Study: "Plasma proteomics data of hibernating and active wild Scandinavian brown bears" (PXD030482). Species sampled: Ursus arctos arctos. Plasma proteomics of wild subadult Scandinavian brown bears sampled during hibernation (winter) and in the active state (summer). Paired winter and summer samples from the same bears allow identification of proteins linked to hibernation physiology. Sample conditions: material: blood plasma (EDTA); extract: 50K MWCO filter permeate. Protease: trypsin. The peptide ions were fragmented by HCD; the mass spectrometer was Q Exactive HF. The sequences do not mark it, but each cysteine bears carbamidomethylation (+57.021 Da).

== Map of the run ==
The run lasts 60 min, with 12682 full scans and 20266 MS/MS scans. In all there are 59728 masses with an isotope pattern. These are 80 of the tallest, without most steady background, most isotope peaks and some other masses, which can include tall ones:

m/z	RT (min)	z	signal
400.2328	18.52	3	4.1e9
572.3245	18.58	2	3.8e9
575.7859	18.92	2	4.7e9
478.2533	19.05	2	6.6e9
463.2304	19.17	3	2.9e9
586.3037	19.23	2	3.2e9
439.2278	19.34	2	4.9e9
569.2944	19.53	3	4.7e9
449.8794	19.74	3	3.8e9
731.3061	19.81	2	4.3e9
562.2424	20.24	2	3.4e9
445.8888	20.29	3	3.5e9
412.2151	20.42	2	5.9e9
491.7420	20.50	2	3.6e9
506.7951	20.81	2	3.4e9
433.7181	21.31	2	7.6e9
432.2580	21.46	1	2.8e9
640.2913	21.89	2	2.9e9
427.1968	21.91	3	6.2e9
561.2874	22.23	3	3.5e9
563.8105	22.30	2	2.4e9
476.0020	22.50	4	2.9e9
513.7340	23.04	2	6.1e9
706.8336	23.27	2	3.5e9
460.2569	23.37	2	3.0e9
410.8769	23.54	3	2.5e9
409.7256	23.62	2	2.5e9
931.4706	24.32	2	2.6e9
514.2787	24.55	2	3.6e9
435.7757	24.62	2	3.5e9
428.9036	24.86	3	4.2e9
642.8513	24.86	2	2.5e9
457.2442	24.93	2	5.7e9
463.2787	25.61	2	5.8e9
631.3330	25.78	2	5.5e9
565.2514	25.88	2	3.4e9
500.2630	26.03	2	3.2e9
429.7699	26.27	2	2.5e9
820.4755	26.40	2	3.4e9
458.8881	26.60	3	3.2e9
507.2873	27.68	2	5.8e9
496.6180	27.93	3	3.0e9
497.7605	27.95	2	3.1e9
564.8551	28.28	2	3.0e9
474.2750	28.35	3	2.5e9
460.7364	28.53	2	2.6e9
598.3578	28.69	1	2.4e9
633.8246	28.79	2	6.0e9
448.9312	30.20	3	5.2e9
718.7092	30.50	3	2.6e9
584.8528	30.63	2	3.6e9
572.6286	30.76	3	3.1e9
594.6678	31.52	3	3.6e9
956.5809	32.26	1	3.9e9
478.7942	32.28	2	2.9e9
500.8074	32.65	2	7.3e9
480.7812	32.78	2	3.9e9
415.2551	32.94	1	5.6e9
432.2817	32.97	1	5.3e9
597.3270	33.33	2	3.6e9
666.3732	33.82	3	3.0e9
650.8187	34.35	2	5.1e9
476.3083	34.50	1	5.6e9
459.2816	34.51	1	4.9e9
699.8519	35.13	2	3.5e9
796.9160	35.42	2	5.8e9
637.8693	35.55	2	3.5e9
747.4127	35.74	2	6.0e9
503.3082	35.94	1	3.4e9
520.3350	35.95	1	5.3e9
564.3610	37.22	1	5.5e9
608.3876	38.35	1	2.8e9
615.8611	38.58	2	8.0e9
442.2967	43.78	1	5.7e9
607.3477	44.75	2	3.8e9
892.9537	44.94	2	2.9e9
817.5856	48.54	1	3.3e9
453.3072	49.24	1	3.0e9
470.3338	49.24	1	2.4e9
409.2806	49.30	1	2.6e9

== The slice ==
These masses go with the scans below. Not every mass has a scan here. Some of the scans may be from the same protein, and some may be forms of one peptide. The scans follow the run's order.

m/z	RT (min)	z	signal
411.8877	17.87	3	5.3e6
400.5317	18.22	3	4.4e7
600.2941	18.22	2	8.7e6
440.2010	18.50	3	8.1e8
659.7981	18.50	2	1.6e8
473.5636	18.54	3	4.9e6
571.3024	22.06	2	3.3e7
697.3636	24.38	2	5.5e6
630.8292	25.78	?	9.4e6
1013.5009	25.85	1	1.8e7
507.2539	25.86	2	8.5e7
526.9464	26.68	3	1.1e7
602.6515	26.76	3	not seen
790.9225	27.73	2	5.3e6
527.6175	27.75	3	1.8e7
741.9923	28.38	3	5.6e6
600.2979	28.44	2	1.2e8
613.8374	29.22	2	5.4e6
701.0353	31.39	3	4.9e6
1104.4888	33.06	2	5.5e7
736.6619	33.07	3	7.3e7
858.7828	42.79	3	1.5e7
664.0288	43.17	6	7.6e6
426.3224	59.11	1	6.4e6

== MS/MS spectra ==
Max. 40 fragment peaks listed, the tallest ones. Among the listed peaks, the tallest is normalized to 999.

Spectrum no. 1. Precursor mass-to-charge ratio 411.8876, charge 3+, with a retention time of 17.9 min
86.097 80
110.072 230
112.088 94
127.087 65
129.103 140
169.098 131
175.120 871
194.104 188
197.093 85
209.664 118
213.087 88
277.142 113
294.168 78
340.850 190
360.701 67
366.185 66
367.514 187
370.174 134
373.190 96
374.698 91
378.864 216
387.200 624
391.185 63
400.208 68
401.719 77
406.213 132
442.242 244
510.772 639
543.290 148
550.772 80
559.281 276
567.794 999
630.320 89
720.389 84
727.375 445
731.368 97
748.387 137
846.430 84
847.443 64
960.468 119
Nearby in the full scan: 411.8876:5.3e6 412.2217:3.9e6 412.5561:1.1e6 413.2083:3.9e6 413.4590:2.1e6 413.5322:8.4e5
Putative peptide: VSNRHPGVPDR [less likely, 25%]
Assignments: 110.072 [Imm-H], 112.088 [Imm-R-NH3], 169.098 [b2-H2O], 175.120 [y1], 194.104 [y3^2], 213.087 [internal PD], 294.168 [internal RH], 366.185 [b7-NH3^2], 370.174 [y3-NH3], 374.698 [b7^2], 378.864 [y10^3], 387.200 [y3], 406.213 [precursor-NH3^3], 543.290 [y5], 559.281 [y10-NH3^2], 567.794 [y10^2], 720.389 [a7], 731.368 [b7-NH3], 748.387 [b7]

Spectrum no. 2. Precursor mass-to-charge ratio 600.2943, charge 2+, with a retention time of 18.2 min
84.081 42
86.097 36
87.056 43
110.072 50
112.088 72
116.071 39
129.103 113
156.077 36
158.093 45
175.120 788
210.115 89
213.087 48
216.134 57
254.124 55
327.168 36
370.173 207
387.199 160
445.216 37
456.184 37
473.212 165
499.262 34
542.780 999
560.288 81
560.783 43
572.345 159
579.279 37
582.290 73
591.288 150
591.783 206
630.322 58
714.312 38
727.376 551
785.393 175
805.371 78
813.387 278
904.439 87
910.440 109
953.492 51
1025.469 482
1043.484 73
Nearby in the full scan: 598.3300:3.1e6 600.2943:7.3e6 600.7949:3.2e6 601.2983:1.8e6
Putative peptide: DSNRPSGVPDR [more likely than not, 75%]
Assignments: 87.056 [Imm-N], 112.088 [Imm-R-NH3], 158.093 [y1-NH3], 175.120 [y1], 213.087 [internal PD], 370.173 [y3-NH3], 387.199 [y3], 445.216 [a4], 456.184 [b4-NH3], 473.212 [b4], 499.262 [y9^2], 542.780 [y10^2], 591.288 [precursor-H2O^2], 591.783 [precursor-NH3^2], 630.322 [y6], 714.312 [b7], 727.376 [y7], 785.393 [a8], 813.387 [b8], 910.440 [b9], 1025.469 [b10]

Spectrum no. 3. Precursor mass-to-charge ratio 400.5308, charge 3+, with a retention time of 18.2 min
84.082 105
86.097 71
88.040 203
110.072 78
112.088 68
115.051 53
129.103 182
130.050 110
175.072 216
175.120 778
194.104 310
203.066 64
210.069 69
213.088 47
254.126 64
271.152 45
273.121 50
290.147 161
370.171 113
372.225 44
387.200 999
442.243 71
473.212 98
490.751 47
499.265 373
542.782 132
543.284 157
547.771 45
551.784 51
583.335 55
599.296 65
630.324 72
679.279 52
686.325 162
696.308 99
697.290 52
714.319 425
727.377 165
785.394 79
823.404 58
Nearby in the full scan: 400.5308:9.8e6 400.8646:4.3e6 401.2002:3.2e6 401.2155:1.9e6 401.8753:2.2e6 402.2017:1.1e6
Putative peptide: DSNRPSGVPDR [more likely than not, 75%]
Assignments: 88.040 [a1], 112.088 [Imm-R-NH3], 175.072 [a2], 175.120 [y1], 194.104 [y3^2], 203.066 [b2], 213.088 [internal PD], 271.152 [internal NR], 273.121 [y2-NH3], 290.147 [y2], 370.171 [y3-NH3], 387.200 [y3], 442.243 [y8^2], 473.212 [b4], 490.751 [y9-NH3^2], 499.265 [y9^2], 542.782 [y10^2], 543.284 [y10^2 13C], 630.324 [y6], 686.325 [a7], 696.308 [b7-H2O], 697.290 [b7-NH3], 714.319 [b7], 727.377 [y7]

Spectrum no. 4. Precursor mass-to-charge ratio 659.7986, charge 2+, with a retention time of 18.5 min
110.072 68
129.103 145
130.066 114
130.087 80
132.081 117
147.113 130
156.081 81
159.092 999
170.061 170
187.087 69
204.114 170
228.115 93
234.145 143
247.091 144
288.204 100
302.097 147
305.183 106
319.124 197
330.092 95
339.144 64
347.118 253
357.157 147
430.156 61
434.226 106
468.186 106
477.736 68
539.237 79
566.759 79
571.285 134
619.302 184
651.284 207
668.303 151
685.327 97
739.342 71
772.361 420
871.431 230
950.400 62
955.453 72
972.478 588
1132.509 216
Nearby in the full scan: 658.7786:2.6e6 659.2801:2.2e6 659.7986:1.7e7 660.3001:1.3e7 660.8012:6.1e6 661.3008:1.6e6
Putative peptide: WCTVSNHEASK [almost certain, 99%]
Assignments: 110.072 [Imm-H], 129.103 [y1-H2O], 130.087 [y1-NH3], 147.113 [y1], 159.092 [Imm-W], 234.145 [y2], 305.183 [y3], 319.124 [a2], 339.144 [internal SNH], 347.118 [b2], 430.156 [b3-H2O], 434.226 [y4], 468.186 [internal SNHE], 477.736 [y9-H2O^2], 566.759 [y10^2], 571.285 [y5], 651.284 [precursor-NH3^2], 668.303 [y6-NH3], 685.327 [y6], 772.361 [y7], 871.431 [y8], 955.453 [y9-NH3], 972.478 [y9], 1132.509 [y10]

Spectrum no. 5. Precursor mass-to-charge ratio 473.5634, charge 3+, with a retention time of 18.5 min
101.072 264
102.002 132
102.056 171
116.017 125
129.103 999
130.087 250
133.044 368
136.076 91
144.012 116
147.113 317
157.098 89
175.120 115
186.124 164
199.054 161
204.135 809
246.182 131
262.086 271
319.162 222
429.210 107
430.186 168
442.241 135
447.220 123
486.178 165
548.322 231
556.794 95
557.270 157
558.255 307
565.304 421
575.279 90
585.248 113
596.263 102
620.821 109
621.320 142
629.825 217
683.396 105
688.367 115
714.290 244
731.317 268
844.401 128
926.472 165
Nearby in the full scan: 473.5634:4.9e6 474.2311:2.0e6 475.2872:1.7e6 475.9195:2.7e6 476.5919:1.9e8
Putative peptide: CEGRVELQQDGK [almost certain, 99%]
Assignments: 101.072 [Imm-Q], 102.056 [Imm-E], 129.103 [y1-H2O], 130.087 [y1-NH3], 133.044 [a1], 147.113 [y1], 186.124 [y2-H2O], 204.135 [y2], 262.086 [a2], 319.162 [y3], 429.210 [y4-H2O], 442.241 [internal EGRV], 447.220 [y4], 486.178 [b4-NH3], 556.794 [y10-NH3^2], 557.270 [y5-H2O], 558.255 [y5-NH3], 565.304 [y10^2], 575.279 [y5], 585.248 [b5-NH3], 620.821 [y11-H2O^2], 621.320 [y11-H2O^2 13C], 629.825 [y11^2], 688.367 [y6], 714.290 [b6-NH3], 731.317 [b6], 844.401 [b7]

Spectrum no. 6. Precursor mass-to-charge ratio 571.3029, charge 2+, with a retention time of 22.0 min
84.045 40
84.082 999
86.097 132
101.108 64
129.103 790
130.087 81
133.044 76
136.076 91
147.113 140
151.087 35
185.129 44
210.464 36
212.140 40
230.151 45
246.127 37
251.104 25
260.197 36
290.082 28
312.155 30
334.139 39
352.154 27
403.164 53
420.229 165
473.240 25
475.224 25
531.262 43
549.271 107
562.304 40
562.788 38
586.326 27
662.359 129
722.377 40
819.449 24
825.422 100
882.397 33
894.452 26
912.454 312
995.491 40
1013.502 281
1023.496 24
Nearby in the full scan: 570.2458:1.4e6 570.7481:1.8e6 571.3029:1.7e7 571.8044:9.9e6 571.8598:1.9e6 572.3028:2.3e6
Putative peptide: KTSYLECIK [almost certain, 99%]
Assignments: 84.045 [Imm-E-H2O], 84.082 [Imm-K-NH3], 86.097 [Imm-L/I], 101.108 [a1], 129.103 [y1-H2O], 130.087 [y1-NH3], 133.044 [Imm-C(cam)], 136.076 [Imm-Y], 147.113 [y1], 212.140 [b2-H2O], 230.151 [b2], 251.104 [internal SY], 260.197 [y2], 290.082 [internal EC], 334.139 [internal TSY-H2O], 352.154 [internal TSY], 403.164 [internal LEC], 420.229 [y3], 531.262 [y4-H2O], 549.271 [y4], 562.788 [precursor-NH3^2], 662.359 [y5], 722.377 [b6], 825.422 [y6], 912.454 [y7], 995.491 [b8], 1013.502 [y8]

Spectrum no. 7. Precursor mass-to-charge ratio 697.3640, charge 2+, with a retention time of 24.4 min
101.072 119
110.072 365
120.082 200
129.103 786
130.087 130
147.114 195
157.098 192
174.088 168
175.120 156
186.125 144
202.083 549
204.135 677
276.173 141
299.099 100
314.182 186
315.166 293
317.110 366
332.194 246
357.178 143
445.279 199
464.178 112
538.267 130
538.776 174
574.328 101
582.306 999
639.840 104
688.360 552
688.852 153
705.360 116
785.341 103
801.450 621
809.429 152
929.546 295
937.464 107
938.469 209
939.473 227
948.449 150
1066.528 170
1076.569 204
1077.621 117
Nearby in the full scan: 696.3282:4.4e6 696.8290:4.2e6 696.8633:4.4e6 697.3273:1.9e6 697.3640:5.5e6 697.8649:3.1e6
Putative peptide: NSDFKLNELQGK at M+1 [almost certain, 99%]
Assignments: 101.072 [Imm-Q], 120.082 [Imm-F], 129.103 [y1-H2O], 130.087 [y1-NH3], 147.114 [y1], 174.088 [a2], 186.125 [y2-H2O], 202.083 [b2], 204.135 [y2], 276.173 [internal FK], 299.099 [b3-H2O], 314.182 [y3-H2O], 315.166 [y3-NH3], 317.110 [b3], 332.194 [y3], 357.178 [internal LNE], 445.279 [y4], 464.178 [b4], 639.840 [y11^2], 688.360 [y6], 705.360 [b6], 801.450 [y7], 929.546 [y8], 948.449 [b8]

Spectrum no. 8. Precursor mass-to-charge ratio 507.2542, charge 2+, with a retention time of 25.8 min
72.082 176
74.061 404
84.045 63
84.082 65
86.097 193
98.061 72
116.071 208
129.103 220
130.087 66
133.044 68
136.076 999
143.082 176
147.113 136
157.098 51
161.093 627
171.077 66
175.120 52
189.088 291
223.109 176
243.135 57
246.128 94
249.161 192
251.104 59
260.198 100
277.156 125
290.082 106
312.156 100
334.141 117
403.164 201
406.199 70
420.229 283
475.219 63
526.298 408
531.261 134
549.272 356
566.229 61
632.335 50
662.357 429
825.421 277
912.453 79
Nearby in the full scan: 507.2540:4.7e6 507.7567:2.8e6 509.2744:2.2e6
Against scan 6, the neutral mass is about 128.10 Da lighter. Shared peaks include scan 6's y1, y2, y3, y4, y5, y6 and y7.
Putative peptide: TSYLECIK [almost certain, 99%]
Assignments: 74.061 [a1], 84.045 [Imm-E-H2O], 84.082 [Imm-K-NH3], 86.097 [Imm-L/I], 129.103 [y1-H2O], 130.087 [y1-NH3], 133.044 [Imm-C(cam)], 136.076 [Imm-Y], 147.113 [y1], 161.093 [a2], 171.077 [b2-H2O], 189.088 [b2], 223.109 [internal SY-CO], 243.135 [internal LE], 249.161 [internal YL-CO], 251.104 [internal SY], 260.198 [y2], 277.156 [internal YL], 290.082 [internal EC], 334.141 [b3-H2O], 403.164 [internal LEC], 406.199 [internal YLE], 420.229 [y3], 531.261 [y4-H2O], 549.272 [y4], 566.229 [internal YLEC], 662.357 [y5], 825.421 [y6], 912.453 [y7]

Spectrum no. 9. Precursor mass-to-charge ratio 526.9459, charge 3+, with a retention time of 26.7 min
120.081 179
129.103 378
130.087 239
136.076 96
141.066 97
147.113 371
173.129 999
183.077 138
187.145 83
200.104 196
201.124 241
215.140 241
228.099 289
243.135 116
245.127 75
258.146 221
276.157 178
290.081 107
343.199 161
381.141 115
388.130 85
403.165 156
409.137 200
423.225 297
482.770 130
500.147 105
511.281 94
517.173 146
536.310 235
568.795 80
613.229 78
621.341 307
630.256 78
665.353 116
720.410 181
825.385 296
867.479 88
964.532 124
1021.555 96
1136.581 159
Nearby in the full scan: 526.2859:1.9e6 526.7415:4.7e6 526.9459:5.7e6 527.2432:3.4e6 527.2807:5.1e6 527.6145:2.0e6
Putative peptide: TVLEN[+0.9840]GPFVSCVKK [almost certain, 99%]
Assignments: 120.081 [Imm-F], 129.103 [y1-H2O], 130.087 [y1-NH3], 147.113 [y1], 173.129 [a2], 201.124 [b2], 215.140 [internal LE-CO], 243.135 [internal LE], 245.127 [internal PF], 482.770 [y8^2], 511.281 [y9^2], 568.795 [y10^2], 621.341 [y5], 720.410 [y6], 867.479 [y7], 964.532 [y8], 1021.555 [y9], 1136.581 [y10]

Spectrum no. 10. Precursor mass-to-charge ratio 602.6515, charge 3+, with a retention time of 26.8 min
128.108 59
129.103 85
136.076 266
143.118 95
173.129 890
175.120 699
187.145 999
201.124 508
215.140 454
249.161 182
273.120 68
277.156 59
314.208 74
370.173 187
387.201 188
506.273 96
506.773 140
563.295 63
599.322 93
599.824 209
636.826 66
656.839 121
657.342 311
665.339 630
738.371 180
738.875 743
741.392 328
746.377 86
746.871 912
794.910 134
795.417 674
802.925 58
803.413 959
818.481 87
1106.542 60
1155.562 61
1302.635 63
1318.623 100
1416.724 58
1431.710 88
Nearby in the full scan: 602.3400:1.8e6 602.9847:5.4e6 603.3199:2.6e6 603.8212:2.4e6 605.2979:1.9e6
Putative peptide: TVIYGNFNRPSGIPDR [more likely than not, 75%]
Assignments: 136.076 [Imm-Y], 173.129 [a2], 175.120 [y1], 201.124 [b2], 249.161 [internal IY-CO], 273.120 [y2-NH3], 277.156 [internal IY], 314.208 [b3], 370.173 [y3-NH3], 387.201 [y3], 506.273 [y9^2], 636.826 [y11^2], 665.339 [y12^2], 741.392 [y7], 746.871 [y13^2], 803.413 [y14^2]

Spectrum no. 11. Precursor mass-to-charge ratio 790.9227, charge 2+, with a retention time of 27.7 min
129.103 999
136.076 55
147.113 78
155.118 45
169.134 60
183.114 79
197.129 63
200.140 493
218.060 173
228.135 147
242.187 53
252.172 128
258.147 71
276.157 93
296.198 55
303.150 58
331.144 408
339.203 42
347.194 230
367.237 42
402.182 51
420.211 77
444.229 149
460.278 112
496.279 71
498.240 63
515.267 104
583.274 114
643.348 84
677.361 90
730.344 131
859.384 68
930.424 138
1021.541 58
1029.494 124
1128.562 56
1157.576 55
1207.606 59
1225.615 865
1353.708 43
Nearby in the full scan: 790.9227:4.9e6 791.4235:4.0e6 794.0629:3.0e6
Putative peptide: NLKPVVAEFYGSEK [almost certain, 99%]
Assignments: 129.103 [y1-H2O], 136.076 [Imm-Y], 147.113 [y1], 169.134 [internal PV-CO], 197.129 [internal PV], 200.140 [a2], 228.135 [b2], 242.187 [internal LK], 258.147 [y2-H2O], 276.157 [y2], 296.198 [internal PVV], 339.203 [b3-NH3], 367.237 [internal PVVA], 420.211 [y4], 496.279 [internal PVVAE], 583.274 [y5], 643.348 [internal PVVAEF], 677.361 [y12^2], 730.344 [y6], 859.384 [y7], 930.424 [y8], 1029.494 [y9], 1128.562 [y10], 1207.606 [y11-H2O], 1225.615 [y11], 1353.708 [y12]

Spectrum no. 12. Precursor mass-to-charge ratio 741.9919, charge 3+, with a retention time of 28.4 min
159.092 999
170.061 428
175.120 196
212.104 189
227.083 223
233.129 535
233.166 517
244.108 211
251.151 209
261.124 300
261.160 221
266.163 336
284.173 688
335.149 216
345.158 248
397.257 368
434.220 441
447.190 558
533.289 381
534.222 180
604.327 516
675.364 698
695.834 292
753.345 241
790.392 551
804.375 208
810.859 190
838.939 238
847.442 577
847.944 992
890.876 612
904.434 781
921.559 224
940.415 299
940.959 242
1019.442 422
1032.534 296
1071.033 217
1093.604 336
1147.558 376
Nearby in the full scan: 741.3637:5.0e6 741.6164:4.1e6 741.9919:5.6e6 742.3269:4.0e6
Putative peptide: WGTVCDDGWDKNDAAVVCR [almost certain, 99%]
Assignments: 159.092 [Imm-W], 175.120 [y1], 244.108 [b2], 335.149 [y2], 345.158 [b3], 434.220 [y3], 533.289 [y4], 604.327 [y5], 675.364 [y6], 695.834 [y12^2], 753.345 [y13^2], 790.392 [y7], 810.859 [y14^2], 890.876 [y15^2], 904.434 [y8], 940.415 [y16^2], 1019.442 [y18^2], 1032.534 [y9], 1147.558 [y10]

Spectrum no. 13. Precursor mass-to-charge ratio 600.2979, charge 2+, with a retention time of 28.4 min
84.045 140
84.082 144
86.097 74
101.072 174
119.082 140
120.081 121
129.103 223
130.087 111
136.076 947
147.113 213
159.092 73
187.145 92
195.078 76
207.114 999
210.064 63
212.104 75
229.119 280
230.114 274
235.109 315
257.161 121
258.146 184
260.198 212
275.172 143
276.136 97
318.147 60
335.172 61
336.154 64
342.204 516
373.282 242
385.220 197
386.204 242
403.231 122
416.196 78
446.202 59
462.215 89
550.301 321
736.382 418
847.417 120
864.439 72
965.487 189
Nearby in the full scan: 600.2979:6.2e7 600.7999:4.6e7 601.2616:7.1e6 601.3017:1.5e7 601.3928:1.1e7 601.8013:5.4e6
Putative peptide: AYTQWFQQK [more likely than not, 75%]
Assignments: 84.045 [Imm-Q-NH3], 84.082 [Imm-K-NH3], 101.072 [Imm-Q], 120.081 [Imm-F], 129.103 [y1-H2O], 130.087 [y1-NH3], 136.076 [Imm-Y], 147.113 [y1], 159.092 [Imm-W], 207.114 [a2], 212.104 [internal TQ-H2O], 230.114 [internal TQ], 235.109 [b2], 257.161 [y2-H2O], 258.146 [y2-NH3], 275.172 [y2], 276.136 [internal FQ], 318.147 [b3-H2O], 336.154 [b3], 385.220 [y3-H2O], 386.204 [y3-NH3], 403.231 [y3], 416.196 [internal TQW], 446.202 [b4-H2O], 462.215 [internal QWF], 550.301 [y4], 736.382 [y5], 847.417 [y6-NH3], 864.439 [y6], 965.487 [y7]

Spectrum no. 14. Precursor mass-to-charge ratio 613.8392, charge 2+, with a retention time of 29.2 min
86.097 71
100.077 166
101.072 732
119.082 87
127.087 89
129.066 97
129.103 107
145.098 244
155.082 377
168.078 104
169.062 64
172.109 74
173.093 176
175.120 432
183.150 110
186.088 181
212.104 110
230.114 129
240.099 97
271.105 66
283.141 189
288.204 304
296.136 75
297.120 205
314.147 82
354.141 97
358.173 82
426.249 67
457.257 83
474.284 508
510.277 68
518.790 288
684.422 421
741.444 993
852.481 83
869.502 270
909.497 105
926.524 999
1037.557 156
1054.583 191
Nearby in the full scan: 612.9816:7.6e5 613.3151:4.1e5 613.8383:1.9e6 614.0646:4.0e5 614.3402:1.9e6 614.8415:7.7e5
Putative peptide: ATQGQGPIWLR [almost certain, 99%]
Assignments: 86.097 [Imm-L/I], 101.072 [Imm-Q], 145.098 [a2], 155.082 [b2-H2O], 173.093 [b2], 175.120 [y1], 186.088 [internal QG], 212.104 [internal TQ-H2O], 230.114 [internal TQ], 283.141 [b3-H2O], 288.204 [y2], 314.147 [internal QGQ], 358.173 [b4], 457.257 [y3-NH3], 474.284 [y3], 684.422 [y5], 741.444 [y6], 852.481 [y7-NH3], 869.502 [y7], 909.497 [y8-NH3], 926.524 [y8], 1037.557 [y9-NH3], 1054.583 [y9]

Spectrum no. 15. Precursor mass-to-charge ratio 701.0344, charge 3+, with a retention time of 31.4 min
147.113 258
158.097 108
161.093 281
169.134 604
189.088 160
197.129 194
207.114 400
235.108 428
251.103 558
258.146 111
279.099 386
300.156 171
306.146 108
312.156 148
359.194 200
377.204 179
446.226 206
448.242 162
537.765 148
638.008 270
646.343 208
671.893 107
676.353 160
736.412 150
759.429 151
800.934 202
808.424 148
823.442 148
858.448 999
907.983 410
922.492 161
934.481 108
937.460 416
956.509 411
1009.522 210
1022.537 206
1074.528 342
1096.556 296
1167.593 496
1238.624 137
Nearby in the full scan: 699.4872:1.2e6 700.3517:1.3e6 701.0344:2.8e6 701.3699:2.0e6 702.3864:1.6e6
Putative peptide: TSPVDEEALREQLALATEK at M+1 [almost certain, 99%]
Assignments: 147.113 [y1], 161.093 [a2], 189.088 [b2], 258.146 [a3], 312.156 [internal PVD], 359.194 [y3-H2O], 377.204 [y3], 448.242 [y4], 638.008 [y17^3], 671.893 [y12^2], 736.412 [y13^2], 800.934 [y14^2], 858.448 [y15^2], 907.983 [y16^2], 956.509 [y17^2]

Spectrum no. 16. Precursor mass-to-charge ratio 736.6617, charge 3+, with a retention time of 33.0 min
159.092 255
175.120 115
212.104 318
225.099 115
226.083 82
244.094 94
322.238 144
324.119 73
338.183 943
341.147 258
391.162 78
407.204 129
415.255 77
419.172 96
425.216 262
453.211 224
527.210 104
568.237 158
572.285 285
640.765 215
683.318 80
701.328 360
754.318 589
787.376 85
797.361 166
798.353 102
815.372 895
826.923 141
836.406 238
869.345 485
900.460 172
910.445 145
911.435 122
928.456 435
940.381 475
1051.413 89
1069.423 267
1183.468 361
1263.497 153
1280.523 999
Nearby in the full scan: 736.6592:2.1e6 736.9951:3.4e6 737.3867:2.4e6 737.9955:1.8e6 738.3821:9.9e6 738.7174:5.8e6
Putative peptide: HSTVFENLPNEADWDDYR [almost certain, 99%]
Assignments: 159.092 [Imm-W], 175.120 [y1], 212.104 [internal PN], 225.099 [b2], 226.083 [internal EN-H2O], 244.094 [internal EN], 338.183 [y2], 341.147 [internal PNE], 391.162 [internal FEN], 407.204 [b4-H2O], 425.216 [b4], 453.211 [y3], 527.210 [internal PNEAD], 568.237 [y4], 572.285 [b5], 640.765 [y10^2], 683.318 [b6-H2O], 701.328 [b6], 754.318 [y5], 787.376 [a7], 797.361 [b7-H2O], 815.372 [b7], 869.345 [y6], 900.460 [a8], 910.445 [b8-H2O], 911.435 [b8-NH3], 928.456 [b8], 940.381 [y7], 1051.413 [y8-H2O], 1069.423 [y8], 1183.468 [y9], 1263.497 [y10-NH3], 1280.523 [y10]

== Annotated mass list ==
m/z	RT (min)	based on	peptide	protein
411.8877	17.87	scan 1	VSNRHPGVPDR (only a guess)	-
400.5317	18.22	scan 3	DSNRPSGVPDR (uncertain)	-
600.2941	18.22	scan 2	DSNRPSGVPDR (uncertain)	-
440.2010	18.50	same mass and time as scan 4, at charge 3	WCTVSNHEASK	Serotransferrin (A0A452RUE7)
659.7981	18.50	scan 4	WCTVSNHEASK	Serotransferrin (A0A452RUE7)
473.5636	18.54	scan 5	CEGRVELQQDGK	CD5L
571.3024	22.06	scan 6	KTSYLECIK	Serotransferrin (A0A452RUE7)
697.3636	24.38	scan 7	NSDFKLNELQGK at M+1	Serotransferrin (A0A452RUE7)
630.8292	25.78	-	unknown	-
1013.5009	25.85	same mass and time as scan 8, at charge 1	TSYLECIK	Serotransferrin (A0A452RUE7)
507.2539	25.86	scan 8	TSYLECIK	Serotransferrin (A0A452RUE7)
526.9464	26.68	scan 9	TVLEN[+0.9840]GPFVSCVKK	Serotransferrin (A0A452RUE7)
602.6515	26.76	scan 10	TVIYGNFNRPSGIPDR (uncertain)	-
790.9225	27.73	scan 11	NLKPVVAEFYGSEK	Serotransferrin (A0A452RUE7)
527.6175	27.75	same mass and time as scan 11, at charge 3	NLKPVVAEFYGSEK	Serotransferrin (A0A452RUE7)
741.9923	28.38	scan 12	WGTVCDDGWDKNDAAVVCR	CD5L
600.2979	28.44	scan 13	AYTQWFQQK (uncertain)	-
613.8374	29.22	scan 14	ATQGQGPIWLR	CD5L
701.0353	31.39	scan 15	TSPVDEEALREQLALATEK at M+1	AGT
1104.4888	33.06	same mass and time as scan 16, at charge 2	HSTVFENLPNEADWDDYR	Serotransferrin (A0A452RUE7)
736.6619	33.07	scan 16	HSTVFENLPNEADWDDYR	Serotransferrin (A0A452RUE7)
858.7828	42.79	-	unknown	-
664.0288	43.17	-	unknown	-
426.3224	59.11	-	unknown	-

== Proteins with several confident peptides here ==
- Scans 4, 6, 7, 8, 9, 11 and 16: 7 peptides of Serotransferrin (TF, A0A452RUE7, Ursus americanus). These scans cover residues 28-38, 48-69, 95-108, 123-134 and 231-248 of its 709 residues.
- Scans 5, 12 and 14: 3 peptides of CD5 molecule like (CD5L, A0A452R9W8, Ursus americanus). These scans cover residues 32-62 and 193-203 of its 381 residues.